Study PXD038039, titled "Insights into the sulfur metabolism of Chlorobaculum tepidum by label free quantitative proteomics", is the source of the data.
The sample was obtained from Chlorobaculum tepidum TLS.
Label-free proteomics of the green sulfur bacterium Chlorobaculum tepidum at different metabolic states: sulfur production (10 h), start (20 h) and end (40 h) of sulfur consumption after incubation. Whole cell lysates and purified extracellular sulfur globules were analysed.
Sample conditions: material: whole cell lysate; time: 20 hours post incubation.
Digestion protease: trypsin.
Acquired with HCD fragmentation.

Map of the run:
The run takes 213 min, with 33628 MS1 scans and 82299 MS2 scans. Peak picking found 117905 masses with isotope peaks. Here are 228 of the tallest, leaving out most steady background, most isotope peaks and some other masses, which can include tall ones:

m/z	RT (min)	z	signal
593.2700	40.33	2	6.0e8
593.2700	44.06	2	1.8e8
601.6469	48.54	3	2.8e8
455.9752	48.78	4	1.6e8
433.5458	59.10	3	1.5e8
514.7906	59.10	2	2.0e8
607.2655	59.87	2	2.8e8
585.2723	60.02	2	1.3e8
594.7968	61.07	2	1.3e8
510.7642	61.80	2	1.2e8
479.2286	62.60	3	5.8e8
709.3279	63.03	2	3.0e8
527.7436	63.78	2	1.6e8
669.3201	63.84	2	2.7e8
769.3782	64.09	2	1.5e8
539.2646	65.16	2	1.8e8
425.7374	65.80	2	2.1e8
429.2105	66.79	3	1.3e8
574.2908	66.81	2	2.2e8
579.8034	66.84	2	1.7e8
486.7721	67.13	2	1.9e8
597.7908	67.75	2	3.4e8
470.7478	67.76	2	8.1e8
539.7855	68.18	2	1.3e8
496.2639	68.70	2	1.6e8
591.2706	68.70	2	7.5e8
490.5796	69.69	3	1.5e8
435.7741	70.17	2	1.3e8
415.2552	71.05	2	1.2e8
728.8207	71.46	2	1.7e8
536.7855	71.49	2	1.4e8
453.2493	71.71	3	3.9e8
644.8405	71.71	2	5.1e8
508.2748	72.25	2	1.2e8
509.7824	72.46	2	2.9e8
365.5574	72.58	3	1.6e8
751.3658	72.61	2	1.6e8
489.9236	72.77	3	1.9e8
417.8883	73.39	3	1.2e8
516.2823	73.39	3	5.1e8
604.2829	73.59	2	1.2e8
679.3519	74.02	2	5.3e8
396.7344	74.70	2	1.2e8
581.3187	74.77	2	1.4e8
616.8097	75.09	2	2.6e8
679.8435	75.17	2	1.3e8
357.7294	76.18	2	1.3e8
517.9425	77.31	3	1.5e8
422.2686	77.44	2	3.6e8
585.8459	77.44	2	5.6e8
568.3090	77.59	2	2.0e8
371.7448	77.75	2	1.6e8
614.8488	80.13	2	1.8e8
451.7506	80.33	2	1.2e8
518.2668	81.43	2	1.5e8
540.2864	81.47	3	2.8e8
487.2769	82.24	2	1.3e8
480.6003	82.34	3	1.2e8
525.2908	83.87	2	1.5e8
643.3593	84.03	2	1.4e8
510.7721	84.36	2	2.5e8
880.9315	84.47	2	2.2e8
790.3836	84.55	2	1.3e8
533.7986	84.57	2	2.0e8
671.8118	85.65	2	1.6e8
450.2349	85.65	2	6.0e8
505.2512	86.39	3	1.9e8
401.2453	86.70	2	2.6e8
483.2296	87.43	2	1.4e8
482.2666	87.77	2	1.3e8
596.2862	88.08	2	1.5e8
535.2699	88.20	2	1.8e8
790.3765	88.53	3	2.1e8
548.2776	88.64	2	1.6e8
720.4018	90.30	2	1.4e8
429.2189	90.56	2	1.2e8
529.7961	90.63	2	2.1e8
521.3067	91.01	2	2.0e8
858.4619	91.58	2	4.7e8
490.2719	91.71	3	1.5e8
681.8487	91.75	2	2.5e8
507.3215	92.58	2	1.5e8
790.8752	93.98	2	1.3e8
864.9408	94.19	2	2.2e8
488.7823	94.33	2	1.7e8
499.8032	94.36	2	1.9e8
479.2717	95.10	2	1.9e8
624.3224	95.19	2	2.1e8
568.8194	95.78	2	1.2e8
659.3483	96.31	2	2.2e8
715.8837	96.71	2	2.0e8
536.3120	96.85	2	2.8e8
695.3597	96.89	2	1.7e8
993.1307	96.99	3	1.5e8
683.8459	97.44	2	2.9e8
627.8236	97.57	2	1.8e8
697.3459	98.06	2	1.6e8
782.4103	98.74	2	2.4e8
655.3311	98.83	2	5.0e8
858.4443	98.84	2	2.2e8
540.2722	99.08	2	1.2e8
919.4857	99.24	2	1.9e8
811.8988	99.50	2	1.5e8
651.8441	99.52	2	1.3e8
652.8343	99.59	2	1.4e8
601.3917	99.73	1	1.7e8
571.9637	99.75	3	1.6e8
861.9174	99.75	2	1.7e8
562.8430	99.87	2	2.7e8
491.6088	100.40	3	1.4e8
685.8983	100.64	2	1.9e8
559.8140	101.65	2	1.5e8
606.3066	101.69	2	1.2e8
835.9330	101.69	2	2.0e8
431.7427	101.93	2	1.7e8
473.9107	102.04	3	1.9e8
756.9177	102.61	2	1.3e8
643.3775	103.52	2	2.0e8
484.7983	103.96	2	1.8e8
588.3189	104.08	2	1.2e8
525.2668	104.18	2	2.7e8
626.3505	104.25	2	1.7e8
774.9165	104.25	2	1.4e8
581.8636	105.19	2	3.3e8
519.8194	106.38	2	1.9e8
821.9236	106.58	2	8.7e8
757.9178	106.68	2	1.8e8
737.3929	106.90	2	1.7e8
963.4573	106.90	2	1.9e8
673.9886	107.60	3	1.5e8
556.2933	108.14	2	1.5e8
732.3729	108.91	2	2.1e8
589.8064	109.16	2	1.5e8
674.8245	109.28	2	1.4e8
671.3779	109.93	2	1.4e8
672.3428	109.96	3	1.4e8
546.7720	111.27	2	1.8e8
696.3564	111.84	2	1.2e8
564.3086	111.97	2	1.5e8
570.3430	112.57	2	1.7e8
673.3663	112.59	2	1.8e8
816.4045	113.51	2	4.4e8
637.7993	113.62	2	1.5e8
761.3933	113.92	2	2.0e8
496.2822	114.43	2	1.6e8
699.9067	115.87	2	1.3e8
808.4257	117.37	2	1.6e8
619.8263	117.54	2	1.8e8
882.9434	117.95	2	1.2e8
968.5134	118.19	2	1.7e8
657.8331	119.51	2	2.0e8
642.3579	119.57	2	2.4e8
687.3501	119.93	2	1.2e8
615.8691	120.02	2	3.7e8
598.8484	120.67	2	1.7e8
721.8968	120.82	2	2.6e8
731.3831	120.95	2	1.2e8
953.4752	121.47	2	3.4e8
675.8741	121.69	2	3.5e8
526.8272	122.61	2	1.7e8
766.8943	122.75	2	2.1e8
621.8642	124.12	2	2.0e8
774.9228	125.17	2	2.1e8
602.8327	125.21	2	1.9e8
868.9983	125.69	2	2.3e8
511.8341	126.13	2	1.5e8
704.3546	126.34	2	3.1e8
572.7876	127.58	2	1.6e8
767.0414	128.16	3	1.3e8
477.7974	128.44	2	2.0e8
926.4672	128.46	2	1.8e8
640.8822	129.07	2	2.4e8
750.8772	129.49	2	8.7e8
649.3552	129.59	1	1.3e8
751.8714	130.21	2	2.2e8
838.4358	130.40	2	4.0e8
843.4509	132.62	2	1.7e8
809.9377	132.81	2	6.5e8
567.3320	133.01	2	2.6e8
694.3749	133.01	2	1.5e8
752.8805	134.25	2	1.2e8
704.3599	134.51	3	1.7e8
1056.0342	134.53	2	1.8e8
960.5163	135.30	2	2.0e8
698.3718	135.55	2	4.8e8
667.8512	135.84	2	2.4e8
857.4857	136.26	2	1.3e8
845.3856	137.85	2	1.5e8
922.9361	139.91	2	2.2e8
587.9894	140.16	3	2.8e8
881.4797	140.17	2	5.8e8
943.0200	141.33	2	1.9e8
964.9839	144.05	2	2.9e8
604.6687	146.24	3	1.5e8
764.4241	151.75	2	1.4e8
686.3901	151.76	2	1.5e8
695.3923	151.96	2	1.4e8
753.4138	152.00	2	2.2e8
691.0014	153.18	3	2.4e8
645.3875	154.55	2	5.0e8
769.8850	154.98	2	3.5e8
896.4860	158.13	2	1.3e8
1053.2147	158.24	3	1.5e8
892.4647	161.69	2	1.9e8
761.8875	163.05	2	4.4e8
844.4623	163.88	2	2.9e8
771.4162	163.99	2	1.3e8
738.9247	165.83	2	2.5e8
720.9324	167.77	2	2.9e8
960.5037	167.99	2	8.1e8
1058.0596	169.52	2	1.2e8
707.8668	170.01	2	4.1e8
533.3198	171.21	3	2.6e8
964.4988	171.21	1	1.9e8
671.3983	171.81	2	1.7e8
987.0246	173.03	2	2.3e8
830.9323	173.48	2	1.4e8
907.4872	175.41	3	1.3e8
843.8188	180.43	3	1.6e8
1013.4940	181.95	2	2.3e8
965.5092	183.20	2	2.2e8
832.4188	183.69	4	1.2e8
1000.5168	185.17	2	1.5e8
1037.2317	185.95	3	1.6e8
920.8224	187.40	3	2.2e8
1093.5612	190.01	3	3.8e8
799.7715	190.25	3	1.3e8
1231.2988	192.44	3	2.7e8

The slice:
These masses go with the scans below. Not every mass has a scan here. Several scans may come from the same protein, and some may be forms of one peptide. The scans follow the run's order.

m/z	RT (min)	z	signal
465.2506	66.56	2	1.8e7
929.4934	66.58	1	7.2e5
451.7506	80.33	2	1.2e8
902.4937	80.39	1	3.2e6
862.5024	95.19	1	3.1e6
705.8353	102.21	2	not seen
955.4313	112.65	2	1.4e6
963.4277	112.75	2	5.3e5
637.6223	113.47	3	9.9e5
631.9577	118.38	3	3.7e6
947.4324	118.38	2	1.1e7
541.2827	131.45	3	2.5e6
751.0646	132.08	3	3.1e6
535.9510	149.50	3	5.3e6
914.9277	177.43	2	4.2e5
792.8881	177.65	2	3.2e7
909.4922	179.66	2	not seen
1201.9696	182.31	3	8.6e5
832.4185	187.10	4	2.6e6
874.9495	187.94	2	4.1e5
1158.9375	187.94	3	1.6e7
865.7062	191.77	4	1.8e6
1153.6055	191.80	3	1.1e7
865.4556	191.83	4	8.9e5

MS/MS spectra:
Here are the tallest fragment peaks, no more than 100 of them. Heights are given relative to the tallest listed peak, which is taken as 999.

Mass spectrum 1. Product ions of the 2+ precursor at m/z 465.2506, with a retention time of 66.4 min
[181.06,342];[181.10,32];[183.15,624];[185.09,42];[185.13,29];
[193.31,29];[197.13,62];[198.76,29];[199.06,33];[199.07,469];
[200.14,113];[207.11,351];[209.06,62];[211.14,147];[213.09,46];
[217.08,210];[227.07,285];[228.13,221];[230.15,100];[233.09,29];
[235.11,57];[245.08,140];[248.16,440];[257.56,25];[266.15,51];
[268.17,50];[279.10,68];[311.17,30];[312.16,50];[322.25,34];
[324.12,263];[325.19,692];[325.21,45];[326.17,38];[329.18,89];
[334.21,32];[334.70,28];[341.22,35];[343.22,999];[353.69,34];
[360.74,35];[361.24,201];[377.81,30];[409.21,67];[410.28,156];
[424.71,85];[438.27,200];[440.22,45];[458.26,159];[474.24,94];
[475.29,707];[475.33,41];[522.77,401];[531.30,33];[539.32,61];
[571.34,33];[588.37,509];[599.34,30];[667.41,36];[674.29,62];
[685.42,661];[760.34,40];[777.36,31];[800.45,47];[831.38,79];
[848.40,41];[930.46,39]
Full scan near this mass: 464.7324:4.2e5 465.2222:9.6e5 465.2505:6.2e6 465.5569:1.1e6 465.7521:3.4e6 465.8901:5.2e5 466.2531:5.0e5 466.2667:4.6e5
Call: EDPINITK
How sure: 0.99
Assigned peaks:
248.16 → y2
361.24 → y3
475.29 → y4
588.37 → y5
685.42 → y6
343.22 → y6^2
800.45 → y7
245.08 → b2
230.15 → y2-H2O
458.26 → y4-NH3
571.34 → y5-NH3
667.41 → y6-H2O
334.21 → y6-H2O^2
334.70 → y6-NH3^2
227.07 → b2-H2O
324.12 → b3-H2O
217.08 → a2
183.15 → PI-CO internal
185.09 → DP-CO internal
200.14 → IN-CO internal
211.14 → PI internal
213.09 → DP internal
228.13 → IN internal
311.17 → NIT-H2O internal
325.19 → PIN internal
326.17 → DPI internal
329.18 → NIT internal
341.22 → INI internal
438.27 → PINI internal
440.22 → DPIN internal
539.32 → PINIT internal

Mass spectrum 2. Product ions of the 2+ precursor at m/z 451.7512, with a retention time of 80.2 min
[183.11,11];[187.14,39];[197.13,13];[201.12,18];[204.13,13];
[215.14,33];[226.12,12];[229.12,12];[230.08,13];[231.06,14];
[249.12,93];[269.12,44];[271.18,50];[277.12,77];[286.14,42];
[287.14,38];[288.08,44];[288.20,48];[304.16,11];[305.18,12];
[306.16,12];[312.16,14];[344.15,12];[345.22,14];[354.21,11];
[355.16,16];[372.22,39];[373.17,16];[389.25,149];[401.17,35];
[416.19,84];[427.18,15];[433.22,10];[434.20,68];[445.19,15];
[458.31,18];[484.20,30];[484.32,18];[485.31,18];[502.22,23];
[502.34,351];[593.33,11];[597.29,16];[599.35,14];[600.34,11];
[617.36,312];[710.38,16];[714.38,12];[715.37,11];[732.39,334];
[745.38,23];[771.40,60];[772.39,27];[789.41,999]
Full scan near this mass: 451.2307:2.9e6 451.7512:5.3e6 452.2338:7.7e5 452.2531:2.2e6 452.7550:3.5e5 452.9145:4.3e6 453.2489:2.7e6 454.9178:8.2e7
Call: LGDDLTIR
How sure: 0.99
Assigned peaks:
288.20 → y2
389.25 → y3
502.34 → y4
617.36 → y5
732.39 → y6
789.41 → y7
286.14 → b3
401.17 → b4
271.18 → y2-NH3
372.22 → y3-NH3
484.32 → y4-H2O
485.31 → y4-NH3
599.35 → y5-H2O
600.34 → y5-NH3
714.38 → y6-H2O
715.37 → y6-NH3
771.40 → y7-H2O
772.39 → y7-NH3
597.29 → b6-H2O
373.17 → a4
187.14 → LT-CO internal
197.13 → LT-H2O internal
201.12 → DL-CO internal
215.14 → LT internal
229.12 → DL internal
231.06 → DD internal
288.08 → GDD internal
344.15 → DDL internal
445.19 → DDLT internal

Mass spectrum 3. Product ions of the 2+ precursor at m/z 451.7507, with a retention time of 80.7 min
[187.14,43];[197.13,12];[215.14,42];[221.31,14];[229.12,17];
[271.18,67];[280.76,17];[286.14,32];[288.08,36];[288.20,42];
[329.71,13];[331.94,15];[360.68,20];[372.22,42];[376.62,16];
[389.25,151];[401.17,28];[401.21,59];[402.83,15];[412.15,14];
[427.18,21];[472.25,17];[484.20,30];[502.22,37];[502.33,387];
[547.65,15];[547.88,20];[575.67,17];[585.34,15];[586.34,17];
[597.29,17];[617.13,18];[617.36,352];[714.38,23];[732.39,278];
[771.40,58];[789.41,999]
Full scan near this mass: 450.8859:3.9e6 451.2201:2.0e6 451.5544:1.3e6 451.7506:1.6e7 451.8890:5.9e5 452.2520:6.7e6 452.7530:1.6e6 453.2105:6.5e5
The same precursor as scan 2 and at about the same time. Recurring here: scan 2's b3, b4, y2, y3, y4, y5, y6 and y7.
Call: LGDDLTIR
How sure: 0.99
Assigned peaks:
288.20 → y2
389.25 → y3
502.33 → y4
617.36 → y5
732.39 → y6
789.41 → y7
286.14 → b3
401.17 → b4
271.18 → y2-NH3
372.22 → y3-NH3
714.38 → y6-H2O
771.40 → y7-H2O
597.29 → b6-H2O
187.14 → LT-CO internal
197.13 → LT-H2O internal
215.14 → LT internal
229.12 → DL internal
288.08 → GDD internal

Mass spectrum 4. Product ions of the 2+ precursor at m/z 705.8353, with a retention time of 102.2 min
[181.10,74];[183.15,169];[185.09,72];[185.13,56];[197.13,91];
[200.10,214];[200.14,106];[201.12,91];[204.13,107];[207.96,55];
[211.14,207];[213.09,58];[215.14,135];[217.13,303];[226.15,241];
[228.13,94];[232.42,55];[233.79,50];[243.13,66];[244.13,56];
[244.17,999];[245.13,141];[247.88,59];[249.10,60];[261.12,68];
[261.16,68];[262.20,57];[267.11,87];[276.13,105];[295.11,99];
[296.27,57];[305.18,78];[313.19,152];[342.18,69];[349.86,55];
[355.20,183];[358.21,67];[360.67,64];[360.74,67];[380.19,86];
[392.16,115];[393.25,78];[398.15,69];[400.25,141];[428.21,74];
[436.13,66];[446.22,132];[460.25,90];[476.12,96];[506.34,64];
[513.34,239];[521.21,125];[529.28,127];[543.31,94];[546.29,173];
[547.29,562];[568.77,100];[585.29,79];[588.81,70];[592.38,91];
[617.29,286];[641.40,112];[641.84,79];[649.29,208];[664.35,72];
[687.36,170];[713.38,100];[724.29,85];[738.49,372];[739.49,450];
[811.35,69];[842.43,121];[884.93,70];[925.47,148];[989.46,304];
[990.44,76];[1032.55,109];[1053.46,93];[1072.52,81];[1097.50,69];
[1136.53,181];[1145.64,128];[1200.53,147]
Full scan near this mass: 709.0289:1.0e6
Call: LPFM[Oxidation]ESM[Oxidation]GLEPK
How sure: 0.90
Assigned peaks:
244.17 → y2
543.31 → y5
1053.46 → y9
1200.53 → y10
649.29 → y11^2
211.14 → b2
358.21 → b3
226.15 → y2-H2O
355.20 → y3-H2O
713.38 → y7-CH4SO
842.43 → y8-CH4SO
989.46 → y9-CH4SO
1136.53 → y10-CH4SO
617.29 → y11-CH4SO^2
183.15 → a2
392.16 → PFM[Oxidation] internal
521.21 → PFM[Oxidation]E internal

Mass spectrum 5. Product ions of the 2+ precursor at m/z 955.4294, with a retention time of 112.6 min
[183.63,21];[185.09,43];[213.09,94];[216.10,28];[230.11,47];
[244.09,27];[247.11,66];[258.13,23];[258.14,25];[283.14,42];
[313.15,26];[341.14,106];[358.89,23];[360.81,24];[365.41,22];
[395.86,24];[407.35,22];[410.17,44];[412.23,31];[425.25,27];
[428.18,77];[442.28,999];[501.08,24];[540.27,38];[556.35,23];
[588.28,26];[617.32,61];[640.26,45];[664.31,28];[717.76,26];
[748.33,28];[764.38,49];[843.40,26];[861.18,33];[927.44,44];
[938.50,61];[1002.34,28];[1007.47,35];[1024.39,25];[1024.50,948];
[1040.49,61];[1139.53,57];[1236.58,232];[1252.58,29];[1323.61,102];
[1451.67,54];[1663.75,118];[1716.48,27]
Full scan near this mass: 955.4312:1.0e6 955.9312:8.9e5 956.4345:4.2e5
Call: VM[Oxidation]PDQSPDPYFQQWR
How sure: 0.99
Assigned peaks:
617.32 → y4
764.38 → y5
927.44 → y6
1024.50 → y7
1139.53 → y8
1236.58 → y9
1323.61 → y10
1451.67 → y11
1663.75 → y13
247.11 → b2
1007.47 → y7-NH3
185.09 → SP internal
213.09 → PD internal
216.10 → QS internal
244.09 → DQ internal
313.15 → QSP internal
341.14 → PDQ internal
428.18 → PDQS internal
640.26 → PDQSPD internal
664.31 → PYFQQ internal
748.33 → PDPYFQ internal

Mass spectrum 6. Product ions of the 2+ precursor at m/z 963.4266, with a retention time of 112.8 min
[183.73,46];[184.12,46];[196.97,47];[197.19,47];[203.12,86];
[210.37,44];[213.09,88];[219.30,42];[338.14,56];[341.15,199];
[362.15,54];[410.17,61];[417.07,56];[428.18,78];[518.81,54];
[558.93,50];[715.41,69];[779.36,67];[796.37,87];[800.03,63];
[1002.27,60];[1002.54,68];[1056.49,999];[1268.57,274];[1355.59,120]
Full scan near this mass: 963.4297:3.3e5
Call: VMPDQSPDPYFQQW[Dioxidation]R
How sure: 0.35
Assigned peaks:
796.37 → y5
1056.49 → y7
1268.57 → y9
1355.59 → y10
779.36 → y5-NH3
203.12 → a2
213.09 → PD internal
341.15 → PDQ internal
428.18 → PDQS internal

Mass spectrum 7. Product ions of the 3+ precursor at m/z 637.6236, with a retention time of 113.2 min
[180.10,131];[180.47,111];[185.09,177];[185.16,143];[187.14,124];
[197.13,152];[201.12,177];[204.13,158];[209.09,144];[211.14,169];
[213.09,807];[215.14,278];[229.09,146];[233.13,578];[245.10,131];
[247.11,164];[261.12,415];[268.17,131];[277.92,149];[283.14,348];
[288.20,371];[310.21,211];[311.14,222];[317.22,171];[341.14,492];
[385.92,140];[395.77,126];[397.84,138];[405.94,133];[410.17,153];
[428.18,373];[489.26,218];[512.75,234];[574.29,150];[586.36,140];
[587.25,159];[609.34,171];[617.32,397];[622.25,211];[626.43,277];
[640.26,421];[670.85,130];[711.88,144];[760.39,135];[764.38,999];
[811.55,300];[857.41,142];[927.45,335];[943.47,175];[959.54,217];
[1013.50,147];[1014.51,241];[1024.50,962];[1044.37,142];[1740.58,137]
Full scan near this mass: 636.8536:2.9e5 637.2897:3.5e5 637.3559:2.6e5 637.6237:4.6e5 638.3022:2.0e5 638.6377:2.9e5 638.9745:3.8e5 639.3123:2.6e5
Call: VM[Oxidation]PDQSPDPYFQQWR as its M+1 isotope
How sure: 0.99
Assigned peaks:
489.26 → y3
617.32 → y4
764.38 → y5
927.45 → y6
1024.50 → y7
512.75 → y7^2
247.11 → b2
587.25 → b5
341.14 → PDQ internal
428.18 → PDQS internal
640.26 → PDQSPD internal

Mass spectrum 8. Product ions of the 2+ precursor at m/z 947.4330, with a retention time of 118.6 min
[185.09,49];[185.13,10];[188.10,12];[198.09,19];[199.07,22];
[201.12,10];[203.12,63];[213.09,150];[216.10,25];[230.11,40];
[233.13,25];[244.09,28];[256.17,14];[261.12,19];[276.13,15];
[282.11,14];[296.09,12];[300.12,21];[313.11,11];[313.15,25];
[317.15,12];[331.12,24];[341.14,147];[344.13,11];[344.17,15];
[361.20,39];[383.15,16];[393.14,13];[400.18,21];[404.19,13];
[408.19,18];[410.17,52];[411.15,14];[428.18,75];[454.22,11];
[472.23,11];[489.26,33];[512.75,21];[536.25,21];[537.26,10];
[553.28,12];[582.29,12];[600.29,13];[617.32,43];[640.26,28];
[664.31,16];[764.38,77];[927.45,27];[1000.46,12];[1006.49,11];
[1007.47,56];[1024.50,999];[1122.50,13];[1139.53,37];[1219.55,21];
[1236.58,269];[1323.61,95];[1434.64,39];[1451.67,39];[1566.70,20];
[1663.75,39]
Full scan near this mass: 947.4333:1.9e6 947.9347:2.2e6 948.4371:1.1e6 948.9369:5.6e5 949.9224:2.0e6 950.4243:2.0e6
Against scan 5, this peptide measures about 15.99 Da lighter. Shared peaks include that scan's y5, y6, y7, y8, y9, y10, y11 and y13.
Call: VMPDQSPDPYFQQWR
How sure: 0.99
Assigned peaks:
361.20 → y2
489.26 → y3
617.32 → y4
764.38 → y5
927.45 → y6
1024.50 → y7
512.75 → y7^2
1139.53 → y8
1236.58 → y9
1323.61 → y10
1451.67 → y11
1566.70 → y12
1663.75 → y13
344.17 → y2-NH3
472.23 → y3-NH3
600.29 → y4-NH3
1007.47 → y7-NH3
1122.50 → y8-NH3
1219.55 → y9-NH3
1434.64 → y11-NH3
203.12 → a2
185.09 → SP internal
188.10 → QS-CO internal
198.09 → QS-H2O internal
213.09 → PD internal
216.10 → QS internal
233.13 → PY-CO internal
244.09 → DQ internal
261.12 → PY internal
276.13 → FQ internal
282.11 → SPD-H2O internal
300.12 → SPD internal
313.11 → DQS-H2O internal
313.15 → QSP internal
331.12 → DQS internal
341.14 → PDQ internal
344.13 → MPD internal
404.19 → FQQ internal
408.19 → PYF internal
428.18 → PDQS internal
536.25 → PYFQ internal
640.26 → PDQSPD internal
664.31 → PYFQQ internal

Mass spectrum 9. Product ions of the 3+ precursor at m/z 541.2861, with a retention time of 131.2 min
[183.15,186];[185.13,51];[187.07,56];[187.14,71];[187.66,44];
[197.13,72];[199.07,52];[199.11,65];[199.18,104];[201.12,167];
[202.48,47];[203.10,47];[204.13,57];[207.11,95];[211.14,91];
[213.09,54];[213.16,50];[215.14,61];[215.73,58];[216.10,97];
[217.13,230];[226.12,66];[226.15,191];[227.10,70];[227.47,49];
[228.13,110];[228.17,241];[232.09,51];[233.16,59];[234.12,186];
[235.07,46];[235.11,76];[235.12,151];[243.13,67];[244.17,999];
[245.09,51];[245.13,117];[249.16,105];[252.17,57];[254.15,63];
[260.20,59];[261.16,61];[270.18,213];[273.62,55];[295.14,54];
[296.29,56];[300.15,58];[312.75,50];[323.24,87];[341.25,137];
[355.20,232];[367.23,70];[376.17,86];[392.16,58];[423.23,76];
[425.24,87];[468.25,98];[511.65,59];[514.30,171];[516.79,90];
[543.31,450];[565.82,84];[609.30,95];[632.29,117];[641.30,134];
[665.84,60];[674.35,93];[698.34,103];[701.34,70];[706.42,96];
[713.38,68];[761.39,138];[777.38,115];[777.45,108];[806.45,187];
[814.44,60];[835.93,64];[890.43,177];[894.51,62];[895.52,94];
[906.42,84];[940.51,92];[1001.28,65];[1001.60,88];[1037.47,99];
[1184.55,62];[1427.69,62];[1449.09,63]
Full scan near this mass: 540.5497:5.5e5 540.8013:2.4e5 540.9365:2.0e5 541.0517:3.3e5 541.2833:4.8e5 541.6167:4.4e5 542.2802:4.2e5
Call: VKLPFM[Oxidation]ESMGLEPK
How sure: 0.90
Assigned peaks:
244.17 → y2
543.31 → y5
674.35 → y6
761.39 → y7
890.43 → y8
1037.47 → y9
641.30 → y11^2
228.17 → b2
341.25 → b3
226.15 → y2-H2O
355.20 → y3-H2O
609.30 → y11-CH4SO^2
632.29 → y11-H2O^2
211.14 → b2-NH3
323.24 → b3-H2O
300.15 → GLE internal
392.16 → PFM[Oxidation] internal

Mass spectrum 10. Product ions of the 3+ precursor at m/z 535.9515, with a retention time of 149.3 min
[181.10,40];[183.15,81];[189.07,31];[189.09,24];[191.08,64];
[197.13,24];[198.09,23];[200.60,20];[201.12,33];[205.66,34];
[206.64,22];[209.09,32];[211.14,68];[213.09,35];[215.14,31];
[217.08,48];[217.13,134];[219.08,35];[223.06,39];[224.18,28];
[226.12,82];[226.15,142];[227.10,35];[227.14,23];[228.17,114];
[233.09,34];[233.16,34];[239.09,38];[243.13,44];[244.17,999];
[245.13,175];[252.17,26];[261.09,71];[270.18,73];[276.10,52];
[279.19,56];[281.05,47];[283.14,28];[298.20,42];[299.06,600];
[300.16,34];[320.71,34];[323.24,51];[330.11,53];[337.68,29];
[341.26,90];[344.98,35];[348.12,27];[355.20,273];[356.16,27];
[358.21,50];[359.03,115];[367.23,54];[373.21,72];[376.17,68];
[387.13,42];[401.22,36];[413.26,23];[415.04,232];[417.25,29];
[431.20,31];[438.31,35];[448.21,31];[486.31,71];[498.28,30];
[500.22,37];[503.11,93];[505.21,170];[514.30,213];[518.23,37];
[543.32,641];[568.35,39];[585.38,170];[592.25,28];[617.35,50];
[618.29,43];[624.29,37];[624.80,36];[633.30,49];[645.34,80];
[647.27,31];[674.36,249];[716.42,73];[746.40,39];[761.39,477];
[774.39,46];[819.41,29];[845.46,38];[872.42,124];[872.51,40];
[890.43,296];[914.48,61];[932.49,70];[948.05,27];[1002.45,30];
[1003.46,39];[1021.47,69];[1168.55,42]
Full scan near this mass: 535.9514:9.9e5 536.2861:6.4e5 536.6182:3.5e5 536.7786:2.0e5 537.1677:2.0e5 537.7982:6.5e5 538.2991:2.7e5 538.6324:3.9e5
Compared with scan 9, this peptide measures about 16.00 Da lighter. The peaks in common include scan 9's b2, b3, y2, y5, y6, y7 and y8. Shifted by that mass, divided by the ion's charge: scan 9's y9 to 1021.47, y11^2 to 633.30.
Call: VKLPFMESMGLEPK
How sure: 0.99
Assigned peaks:
244.17 → y2
373.21 → y3
543.32 → y5
674.36 → y6
337.68 → y6^2
761.39 → y7
890.43 → y8
1021.47 → y9
1168.55 → y10
633.30 → y11^2
228.17 → b2
341.26 → b3
438.31 → b4
585.38 → b5
716.42 → b6
845.46 → b7
932.49 → b8
226.15 → y2-H2O
227.14 → y2-NH3
355.20 → y3-H2O
872.42 → y8-H2O
1003.46 → y9-H2O
624.29 → y11-H2O^2
211.14 → b2-NH3
323.24 → b3-H2O
568.35 → b5-NH3
914.48 → b8-H2O
189.07 → MG internal
189.09 → ES-CO internal
191.08 → SM-CO internal
209.09 → EP-H2O internal
215.14 → LE-CO internal
217.08 → ES internal
217.13 → PF-CO internal
219.08 → SM internal
227.10 → EP internal
233.09 → ME-CO internal
243.13 → LE internal
245.13 → PF internal
261.09 → ME internal
276.10 → SMG internal
300.16 → GLE internal
330.11 → MES-H2O internal
348.12 → MES internal
358.21 → LPF internal
376.17 → PFM internal
431.20 → MGLE internal
486.31 → KLPF internal
505.21 → PFME internal
592.25 → PFMES internal

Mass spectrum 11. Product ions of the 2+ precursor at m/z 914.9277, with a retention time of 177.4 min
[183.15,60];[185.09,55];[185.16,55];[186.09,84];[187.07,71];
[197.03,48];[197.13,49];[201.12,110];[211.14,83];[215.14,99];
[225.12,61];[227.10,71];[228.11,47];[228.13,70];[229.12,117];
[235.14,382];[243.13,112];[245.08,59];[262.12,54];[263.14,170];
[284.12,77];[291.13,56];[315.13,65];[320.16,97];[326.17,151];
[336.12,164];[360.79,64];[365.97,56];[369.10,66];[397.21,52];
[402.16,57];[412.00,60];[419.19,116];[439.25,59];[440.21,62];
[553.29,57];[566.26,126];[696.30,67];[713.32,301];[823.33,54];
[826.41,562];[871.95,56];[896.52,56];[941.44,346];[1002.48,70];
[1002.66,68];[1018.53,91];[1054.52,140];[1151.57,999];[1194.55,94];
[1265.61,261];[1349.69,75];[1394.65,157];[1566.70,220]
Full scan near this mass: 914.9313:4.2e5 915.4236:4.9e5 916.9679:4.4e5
Call: VYGDENPLDIFFRED
How sure: 0.90
Assigned peaks:
419.19 → y3
566.26 → y4
713.32 → y5
826.41 → y6
941.44 → y7
1054.52 → y8
1151.57 → y9
1265.61 → y10
1394.65 → y11
1566.70 → y13
263.14 → b2
320.16 → b3
245.08 → y2-H2O
402.16 → y3-NH3
696.30 → y5-NH3
235.14 → a2
183.15 → PL-CO internal
201.12 → LD-CO internal
211.14 → PL internal
229.12 → LD internal
326.17 → PLD internal
336.12 → YGD internal
439.25 → PLDI internal
440.21 → NPLD internal

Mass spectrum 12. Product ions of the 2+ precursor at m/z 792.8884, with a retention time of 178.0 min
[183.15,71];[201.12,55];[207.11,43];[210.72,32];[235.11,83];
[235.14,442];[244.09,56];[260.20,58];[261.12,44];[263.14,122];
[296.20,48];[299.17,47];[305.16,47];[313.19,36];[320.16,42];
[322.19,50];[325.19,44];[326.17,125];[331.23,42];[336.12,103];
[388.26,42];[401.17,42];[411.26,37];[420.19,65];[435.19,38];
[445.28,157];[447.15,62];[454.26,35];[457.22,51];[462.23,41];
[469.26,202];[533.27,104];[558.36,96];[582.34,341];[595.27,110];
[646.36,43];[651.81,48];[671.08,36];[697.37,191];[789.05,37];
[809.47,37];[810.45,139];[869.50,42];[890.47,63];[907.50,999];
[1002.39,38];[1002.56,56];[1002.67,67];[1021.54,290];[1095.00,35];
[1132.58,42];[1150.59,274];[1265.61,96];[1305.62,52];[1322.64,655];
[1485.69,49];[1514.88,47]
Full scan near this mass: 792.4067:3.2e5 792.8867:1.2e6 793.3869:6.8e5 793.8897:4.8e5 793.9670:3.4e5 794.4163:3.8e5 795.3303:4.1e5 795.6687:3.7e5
Relative to scan 11, this peptide measures about 244.08 Da lighter. The peaks in common include that scan's b2 and b3. Shifted by that mass: that scan's y4 to 322.19 (y2 here), y5 to 469.26 (y3 here), y6 to 582.34 (y4 here), y7 to 697.37 (y5 here), y8 to 810.45 (y6 here).
Call: VYGDENPLDIFFR
How sure: 0.99
Assigned peaks:
322.19 → y2
469.26 → y3
582.34 → y4
697.37 → y5
810.45 → y6
907.50 → y7
454.26 → y7^2
1021.54 → y8
1150.59 → y9
1265.61 → y10
1322.64 → y11
1485.69 → y12
263.14 → b2
320.16 → b3
435.19 → b4
305.16 → y2-NH3
890.47 → y7-NH3
1132.58 → y9-H2O
1305.62 → y11-NH3
235.14 → a2
244.09 → EN internal
325.19 → NPL internal
326.17 → PLD internal
336.12 → YGD internal

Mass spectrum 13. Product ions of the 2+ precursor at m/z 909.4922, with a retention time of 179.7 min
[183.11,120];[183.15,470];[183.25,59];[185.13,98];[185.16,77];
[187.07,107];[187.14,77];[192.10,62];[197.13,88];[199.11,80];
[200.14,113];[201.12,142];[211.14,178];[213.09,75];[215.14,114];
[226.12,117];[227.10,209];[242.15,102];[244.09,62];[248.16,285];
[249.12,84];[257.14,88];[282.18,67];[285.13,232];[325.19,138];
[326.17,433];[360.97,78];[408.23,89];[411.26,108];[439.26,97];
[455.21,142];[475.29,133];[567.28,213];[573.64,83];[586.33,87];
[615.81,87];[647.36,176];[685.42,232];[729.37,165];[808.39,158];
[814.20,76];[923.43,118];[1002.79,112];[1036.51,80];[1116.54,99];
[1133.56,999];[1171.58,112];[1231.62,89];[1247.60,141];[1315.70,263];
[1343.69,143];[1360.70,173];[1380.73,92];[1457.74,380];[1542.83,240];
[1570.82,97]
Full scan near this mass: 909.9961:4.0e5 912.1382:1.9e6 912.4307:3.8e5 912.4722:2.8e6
Against scan 1, the neutral mass is about 888.48 Da heavier. The peaks in common include that scan's y2, y4 and y6. Shifted by that mass: that scan's b2 to 1133.56 (b9 here).
Call: PLDIFFREDPINITK
How sure: 0.99
Assigned peaks:
248.16 → y2
475.29 → y4
685.42 → y6
211.14 → b2
326.17 → b3
439.26 → b4
586.33 → b5
1133.56 → b9
567.28 → b9^2
615.81 → b10^2
1343.69 → b11
1457.74 → b12
729.37 → b12^2
1570.82 → b13
1116.54 → b9-NH3
183.15 → a2
411.26 → a4
1315.70 → a11
1542.83 → a13
187.14 → IT-CO internal
197.13 → IT-H2O internal
213.09 → DP internal
215.14 → IT internal
325.19 → PIN internal
408.23 → IFF internal
455.21 → EDPI internal

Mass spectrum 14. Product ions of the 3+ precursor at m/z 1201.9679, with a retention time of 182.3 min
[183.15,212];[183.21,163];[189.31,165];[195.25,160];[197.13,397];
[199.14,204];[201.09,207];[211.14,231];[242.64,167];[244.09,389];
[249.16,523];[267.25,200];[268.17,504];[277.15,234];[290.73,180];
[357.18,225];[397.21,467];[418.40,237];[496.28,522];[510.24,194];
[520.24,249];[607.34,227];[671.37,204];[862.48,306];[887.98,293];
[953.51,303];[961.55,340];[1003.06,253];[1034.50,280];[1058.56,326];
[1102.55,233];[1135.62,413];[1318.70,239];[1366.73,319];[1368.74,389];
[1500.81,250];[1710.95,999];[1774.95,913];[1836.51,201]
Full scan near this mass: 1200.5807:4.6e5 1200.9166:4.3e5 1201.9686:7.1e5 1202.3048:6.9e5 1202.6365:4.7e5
Call: YIDQINSAFAPIPVAEVPLFNNEVVGLEM[Oxidation]LRK as its M+1 isotope
How sure: 0.55
Assigned peaks:
862.48 → y7
961.55 → y8
1774.95 → y15
887.98 → y15^2
1135.62 → y20^2
277.15 → b2
520.24 → b4
1500.81 → y13-CH4SO
1710.95 → y15-CH4SO
1034.50 → b9-H2O
249.16 → a2
268.17 → PVA internal
357.18 → IDQ internal
397.21 → PVAE internal
496.28 → PVAEV internal
607.34 → PIPVAE internal

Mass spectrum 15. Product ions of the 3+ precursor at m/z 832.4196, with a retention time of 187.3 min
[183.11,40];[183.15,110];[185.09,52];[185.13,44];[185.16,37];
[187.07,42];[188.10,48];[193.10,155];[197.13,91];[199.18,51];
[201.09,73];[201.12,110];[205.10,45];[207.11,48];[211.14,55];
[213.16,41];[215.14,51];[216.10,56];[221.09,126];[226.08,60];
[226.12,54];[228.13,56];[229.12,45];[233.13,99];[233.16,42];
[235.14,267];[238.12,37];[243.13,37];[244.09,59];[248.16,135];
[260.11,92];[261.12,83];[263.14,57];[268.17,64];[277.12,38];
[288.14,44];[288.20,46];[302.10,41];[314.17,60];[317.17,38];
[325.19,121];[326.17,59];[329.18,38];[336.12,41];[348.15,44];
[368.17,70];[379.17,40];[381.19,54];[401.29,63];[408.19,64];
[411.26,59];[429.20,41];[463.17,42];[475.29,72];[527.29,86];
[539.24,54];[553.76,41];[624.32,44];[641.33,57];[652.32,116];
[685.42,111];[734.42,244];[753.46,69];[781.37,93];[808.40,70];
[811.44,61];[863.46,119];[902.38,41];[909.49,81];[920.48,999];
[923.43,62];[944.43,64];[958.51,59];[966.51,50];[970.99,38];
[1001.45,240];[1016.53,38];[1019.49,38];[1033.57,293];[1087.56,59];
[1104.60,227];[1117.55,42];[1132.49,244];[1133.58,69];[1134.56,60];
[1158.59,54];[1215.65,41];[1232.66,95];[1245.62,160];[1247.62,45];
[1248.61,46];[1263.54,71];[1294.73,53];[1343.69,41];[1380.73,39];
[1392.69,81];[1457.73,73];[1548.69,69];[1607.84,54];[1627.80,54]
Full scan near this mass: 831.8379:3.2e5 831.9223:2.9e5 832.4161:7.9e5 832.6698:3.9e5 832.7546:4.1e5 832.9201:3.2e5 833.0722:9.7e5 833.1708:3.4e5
Compared with scan 11, the neutral mass is about 666.40 Da heavier. Recurring here: that scan's b2. Shifted by that mass: scan 11's y4 to 1232.66 (y10 here), y7 to 1607.84 (y13 here).
Call: VYGDENPLDIFFREDPINITK
How sure: 0.90
Assigned peaks:
248.16 → y2
475.29 → y4
685.42 → y6
1232.66 → y10
1607.84 → y13
909.49 → y15^2
966.51 → y16^2
263.14 → b2
235.14 → a2
Looks chimeric with: MVHNGIEYGMMQAIGEGFELLR, 3+, precursor 832.40. Ions: y2 288.20, b3 368.17, y3 401.29, b5 539.24, b6 652.32, y6 734.42, b7 781.37, y7 863.46, y8 920.48, b8 944.43, b9 1001.45, y9 1033.57, y10 1104.60, b10 1132.49, b11 1263.54

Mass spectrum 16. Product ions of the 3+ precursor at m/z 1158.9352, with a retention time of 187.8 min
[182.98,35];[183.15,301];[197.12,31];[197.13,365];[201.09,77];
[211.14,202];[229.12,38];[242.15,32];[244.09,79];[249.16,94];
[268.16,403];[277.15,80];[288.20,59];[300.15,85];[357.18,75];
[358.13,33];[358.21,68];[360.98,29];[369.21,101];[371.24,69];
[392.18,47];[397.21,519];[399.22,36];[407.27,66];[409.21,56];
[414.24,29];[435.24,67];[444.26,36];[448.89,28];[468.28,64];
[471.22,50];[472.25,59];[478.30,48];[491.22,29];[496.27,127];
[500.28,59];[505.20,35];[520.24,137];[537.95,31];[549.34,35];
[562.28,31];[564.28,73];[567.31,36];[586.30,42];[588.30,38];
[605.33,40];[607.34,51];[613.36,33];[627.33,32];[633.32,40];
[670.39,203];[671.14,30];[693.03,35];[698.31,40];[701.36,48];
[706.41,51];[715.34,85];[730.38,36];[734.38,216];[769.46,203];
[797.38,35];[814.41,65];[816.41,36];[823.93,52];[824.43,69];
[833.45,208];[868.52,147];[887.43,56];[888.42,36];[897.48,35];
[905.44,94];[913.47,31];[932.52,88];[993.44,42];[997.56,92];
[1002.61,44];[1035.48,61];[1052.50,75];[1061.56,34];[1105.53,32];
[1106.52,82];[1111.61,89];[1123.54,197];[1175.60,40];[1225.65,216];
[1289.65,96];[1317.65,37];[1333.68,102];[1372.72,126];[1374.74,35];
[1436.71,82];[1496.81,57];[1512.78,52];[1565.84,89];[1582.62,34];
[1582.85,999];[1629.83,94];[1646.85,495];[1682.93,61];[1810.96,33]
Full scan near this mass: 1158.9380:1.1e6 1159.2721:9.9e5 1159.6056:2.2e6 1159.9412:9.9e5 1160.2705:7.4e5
Call: YIDQINSAFAPIPVAEVPLFNNEVVGLEM[Oxidation]LR
How sure: 0.99
Assigned peaks:
288.20 → y2
435.24 → y3
564.28 → y4
734.38 → y6
833.45 → y7
932.52 → y8
1061.56 → y9
1175.60 → y10
588.30 → y10^2
1289.65 → y11
1436.71 → y12
1646.85 → y14
823.93 → y14^2
277.15 → b2
392.18 → b3
520.24 → b4
633.32 → b5
905.44 → b8
1052.50 → b9
1123.54 → b10
1333.68 → b12
371.24 → y3-CH4SO
500.28 → y4-CH4SO
613.36 → y5-CH4SO
670.39 → y6-CH4SO
769.46 → y7-CH4SO
868.52 → y8-CH4SO
997.56 → y9-CH4SO
1111.61 → y10-CH4SO
1225.65 → y11-CH4SO
1372.72 → y12-CH4SO
1582.85 → y14-CH4SO
1629.83 → y14-NH3
1810.96 → y16-CH4SO
887.43 → b8-H2O
1035.48 → b9-NH3
1105.53 → b10-H2O
1106.52 → b10-NH3
1512.78 → b14-NH3
249.16 → a2
605.33 → a5
183.15 → PI-CO internal
197.13 → PV internal
201.09 → AE internal
211.14 → PI internal
229.12 → ID internal
242.15 → QI internal
244.09 → DQ internal
268.16 → PVA internal
300.15 → VAE internal
357.18 → IDQ internal
358.13 → NNE internal
358.21 → PLF internal
397.21 → PVAE internal
399.22 → VAEV internal
407.27 → PIPV internal
471.22 → DQIN internal
472.25 → PLFN internal
478.30 → PIPVA internal
496.27 → PVAEV internal
505.20 → FNNE internal
586.30 → PLFNN internal
607.34 → PIPVAE internal
715.34 → PLFNNE internal
824.43 → y14^2 iso1

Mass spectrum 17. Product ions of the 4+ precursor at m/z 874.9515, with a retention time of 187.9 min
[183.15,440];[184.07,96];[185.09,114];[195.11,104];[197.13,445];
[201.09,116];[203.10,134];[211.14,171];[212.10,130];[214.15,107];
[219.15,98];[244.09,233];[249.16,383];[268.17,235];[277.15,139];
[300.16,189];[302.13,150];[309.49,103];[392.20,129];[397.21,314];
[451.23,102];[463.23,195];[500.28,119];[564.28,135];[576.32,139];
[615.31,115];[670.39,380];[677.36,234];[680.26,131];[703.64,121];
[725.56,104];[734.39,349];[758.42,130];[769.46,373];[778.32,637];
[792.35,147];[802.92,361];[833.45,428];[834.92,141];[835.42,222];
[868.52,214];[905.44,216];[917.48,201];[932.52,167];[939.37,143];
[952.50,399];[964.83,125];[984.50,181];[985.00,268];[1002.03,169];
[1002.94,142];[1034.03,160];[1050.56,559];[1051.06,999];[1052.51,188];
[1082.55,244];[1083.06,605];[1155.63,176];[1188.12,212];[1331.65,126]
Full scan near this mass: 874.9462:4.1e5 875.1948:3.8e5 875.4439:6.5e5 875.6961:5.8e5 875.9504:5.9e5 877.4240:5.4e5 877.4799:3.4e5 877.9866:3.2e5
Call: YIDQINSAFAPIPVAEVPLFNNEVVGLEM[Oxidation]LR with a sodium ion in place of a proton (+21.982 Da) (unlocalised)
How sure: 0.40
Assigned peaks:
564.28 → y4
677.36 → y5
734.39 → y6
833.45 → y7
932.52 → y8
834.92 → y14^2
984.50 → y17^2
1034.03 → y18^2
1082.55 → y19^2
277.15 → b2
905.44 → b8
1052.51 → b9
500.28 → y4-CH4SO
670.39 → y6-CH4SO
769.46 → y7-CH4SO
868.52 → y8-CH4SO
802.92 → y14-CH4SO^2
952.50 → y17-CH4SO^2
1002.03 → y18-CH4SO^2
1050.56 → y19-CH4SO^2
615.31 → b5-H2O
249.16 → a2
268.17 → PVA internal
300.16 → VAE internal
397.21 → PVAE internal
835.42 → y14^2 iso1
985.00 → y17^2 iso1
1051.06 → y19-CH4SO^2 iso1
1083.06 → y19^2 iso1

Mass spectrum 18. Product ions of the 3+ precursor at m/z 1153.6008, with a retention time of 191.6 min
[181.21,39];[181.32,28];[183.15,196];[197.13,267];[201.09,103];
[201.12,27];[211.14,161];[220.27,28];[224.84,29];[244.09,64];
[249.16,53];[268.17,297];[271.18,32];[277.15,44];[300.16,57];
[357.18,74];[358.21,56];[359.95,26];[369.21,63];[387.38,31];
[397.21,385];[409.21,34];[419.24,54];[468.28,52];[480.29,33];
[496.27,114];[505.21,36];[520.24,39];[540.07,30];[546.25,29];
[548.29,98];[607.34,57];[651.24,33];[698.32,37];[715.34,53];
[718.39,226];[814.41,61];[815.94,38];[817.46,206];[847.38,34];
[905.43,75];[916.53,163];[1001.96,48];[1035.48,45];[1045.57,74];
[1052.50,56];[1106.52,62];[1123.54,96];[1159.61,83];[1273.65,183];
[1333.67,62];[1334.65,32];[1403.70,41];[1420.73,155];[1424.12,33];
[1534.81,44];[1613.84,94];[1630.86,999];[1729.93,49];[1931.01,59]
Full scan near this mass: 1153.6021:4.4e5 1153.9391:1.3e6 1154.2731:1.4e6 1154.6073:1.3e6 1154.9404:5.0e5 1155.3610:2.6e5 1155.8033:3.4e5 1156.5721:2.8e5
Relative to scan 16, this peptide measures about 16.00 Da lighter. The peaks in common include that scan's b2, b4, b8, b9, b10 and b12. Moved by the same mass: that scan's y3 to 419.24, y4 to 548.29, y6 to 718.39, y7 to 817.46, y8 to 916.53.
Call: YIDQINSAFAPIPVAEVPLFNNEVVGLEMLR
How sure: 0.99
Assigned peaks:
419.24 → y3
548.29 → y4
718.39 → y6
817.46 → y7
916.53 → y8
1045.57 → y9
1159.61 → y10
1273.65 → y11
1420.73 → y12
1630.86 → y14
815.94 → y14^2
1729.93 → y15
277.15 → b2
520.24 → b4
905.43 → b8
1052.50 → b9
1123.54 → b10
1333.67 → b12
271.18 → y2-NH3
1403.70 → y12-NH3
1613.84 → y14-NH3
1035.48 → b9-NH3
1106.52 → b10-NH3
249.16 → a2
183.15 → PI-CO internal
197.13 → PV internal
201.09 → AE internal
211.14 → PI internal
244.09 → DQ internal
268.17 → PVA internal
300.16 → VAE internal
357.18 → IDQ internal
358.21 → PLF internal
397.21 → PVAE internal
496.27 → PVAEV internal
505.21 → FNNE internal
607.34 → PIPVAE internal
715.34 → PLFNNE internal

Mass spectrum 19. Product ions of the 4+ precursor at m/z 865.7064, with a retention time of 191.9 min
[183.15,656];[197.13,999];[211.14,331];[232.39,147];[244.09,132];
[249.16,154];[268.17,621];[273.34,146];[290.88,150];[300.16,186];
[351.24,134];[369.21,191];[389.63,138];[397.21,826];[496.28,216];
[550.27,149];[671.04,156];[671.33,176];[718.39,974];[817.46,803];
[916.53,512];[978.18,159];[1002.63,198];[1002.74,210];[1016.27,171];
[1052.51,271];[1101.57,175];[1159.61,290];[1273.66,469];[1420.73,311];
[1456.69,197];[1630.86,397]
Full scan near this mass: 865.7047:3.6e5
Call: YIDQINSAFAPIPVAEVPLFNNEVVGLEMLR as its M+1 isotope
How sure: 0.90
Assigned peaks:
718.39 → y6
817.46 → y7
916.53 → y8
1159.61 → y10
1273.66 → y11
1420.73 → y12
1630.86 → y14
1052.51 → b9
249.16 → a2
268.17 → PVA internal
300.16 → VAE internal
397.21 → PVAE internal
496.28 → PVAEV internal

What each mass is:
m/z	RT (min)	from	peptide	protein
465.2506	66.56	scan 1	EDPINITK	arsenite-transporting ATPase (Q8KDR5)
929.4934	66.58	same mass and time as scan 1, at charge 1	EDPINITK	arsenite-transporting ATPase (Q8KDR5)
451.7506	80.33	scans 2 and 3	LGDDLTIR	arsenite-transporting ATPase (Q8KDR5)
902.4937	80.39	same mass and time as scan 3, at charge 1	LGDDLTIR	arsenite-transporting ATPase (Q8KDR5)
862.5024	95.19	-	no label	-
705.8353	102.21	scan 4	LPFM[Oxidation]ESM[Oxidation]GLEPK	arsenite-transporting ATPase (Q8KDR5)
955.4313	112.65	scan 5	VM[Oxidation]PDQSPDPYFQQWR	arsenite-transporting ATPase (Q8KDR5)
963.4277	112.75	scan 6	VMPDQSPDPYFQQW[Dioxidation]R (only a guess)	arsenite-transporting ATPase (Q8KDR5), if the peptide is right
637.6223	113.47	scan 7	VM[Oxidation]PDQSPDPYFQQWR as its M+1 isotope	arsenite-transporting ATPase (Q8KDR5)
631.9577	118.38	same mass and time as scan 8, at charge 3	VMPDQSPDPYFQQWR	arsenite-transporting ATPase (Q8KDR5)
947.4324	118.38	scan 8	VMPDQSPDPYFQQWR	arsenite-transporting ATPase (Q8KDR5)
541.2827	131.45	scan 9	VKLPFM[Oxidation]ESMGLEPK	arsenite-transporting ATPase (Q8KDR5)
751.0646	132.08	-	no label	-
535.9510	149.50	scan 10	VKLPFMESMGLEPK	arsenite-transporting ATPase (Q8KDR5)
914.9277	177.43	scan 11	VYGDENPLDIFFRED	arsenite-transporting ATPase (Q8KDR5)
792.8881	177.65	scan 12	VYGDENPLDIFFR	arsenite-transporting ATPase (Q8KDR5)
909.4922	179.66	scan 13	PLDIFFREDPINITK	arsenite-transporting ATPase (Q8KDR5)
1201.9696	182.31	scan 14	YIDQINSAFAPIPVAEVPLFNNEVVGLEM[Oxidation]LRK as its M+1 isotope (uncertain)	arsenite-transporting ATPase (Q8KDR5), if the peptide is right
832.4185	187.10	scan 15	VYGDENPLDIFFREDPINITK	arsenite-transporting ATPase (Q8KDR5)
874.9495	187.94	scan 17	YIDQINSAFAPIPVAEVPLFNNEVVGLEM[Oxidation]LR, carrying a sodium ion in place of a proton (+21.982 Da) at an undetermined site (only a guess)	arsenite-transporting ATPase (Q8KDR5), if the peptide is right
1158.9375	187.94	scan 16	YIDQINSAFAPIPVAEVPLFNNEVVGLEM[Oxidation]LR	arsenite-transporting ATPase (Q8KDR5)
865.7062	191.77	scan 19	YIDQINSAFAPIPVAEVPLFNNEVVGLEMLR as its M+1 isotope	arsenite-transporting ATPase (Q8KDR5)
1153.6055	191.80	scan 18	YIDQINSAFAPIPVAEVPLFNNEVVGLEMLR	arsenite-transporting ATPase (Q8KDR5)
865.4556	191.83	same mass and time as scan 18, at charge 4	YIDQINSAFAPIPVAEVPLFNNEVVGLEMLR	arsenite-transporting ATPase (Q8KDR5)

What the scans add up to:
- Scans 1, 2, 3, 4, 5, 7, 8, 9, 10, 11, 12, 13, 15, 16, 18 and 19: 10 peptides of arsenite-transporting ATPase (CT0980, Q8KDR5). These scans cover residues 249-263, 269-299, 305-325, 335-348 and 352-359 of its 395 residues. Scans 6, 14 and 17 may belong here too.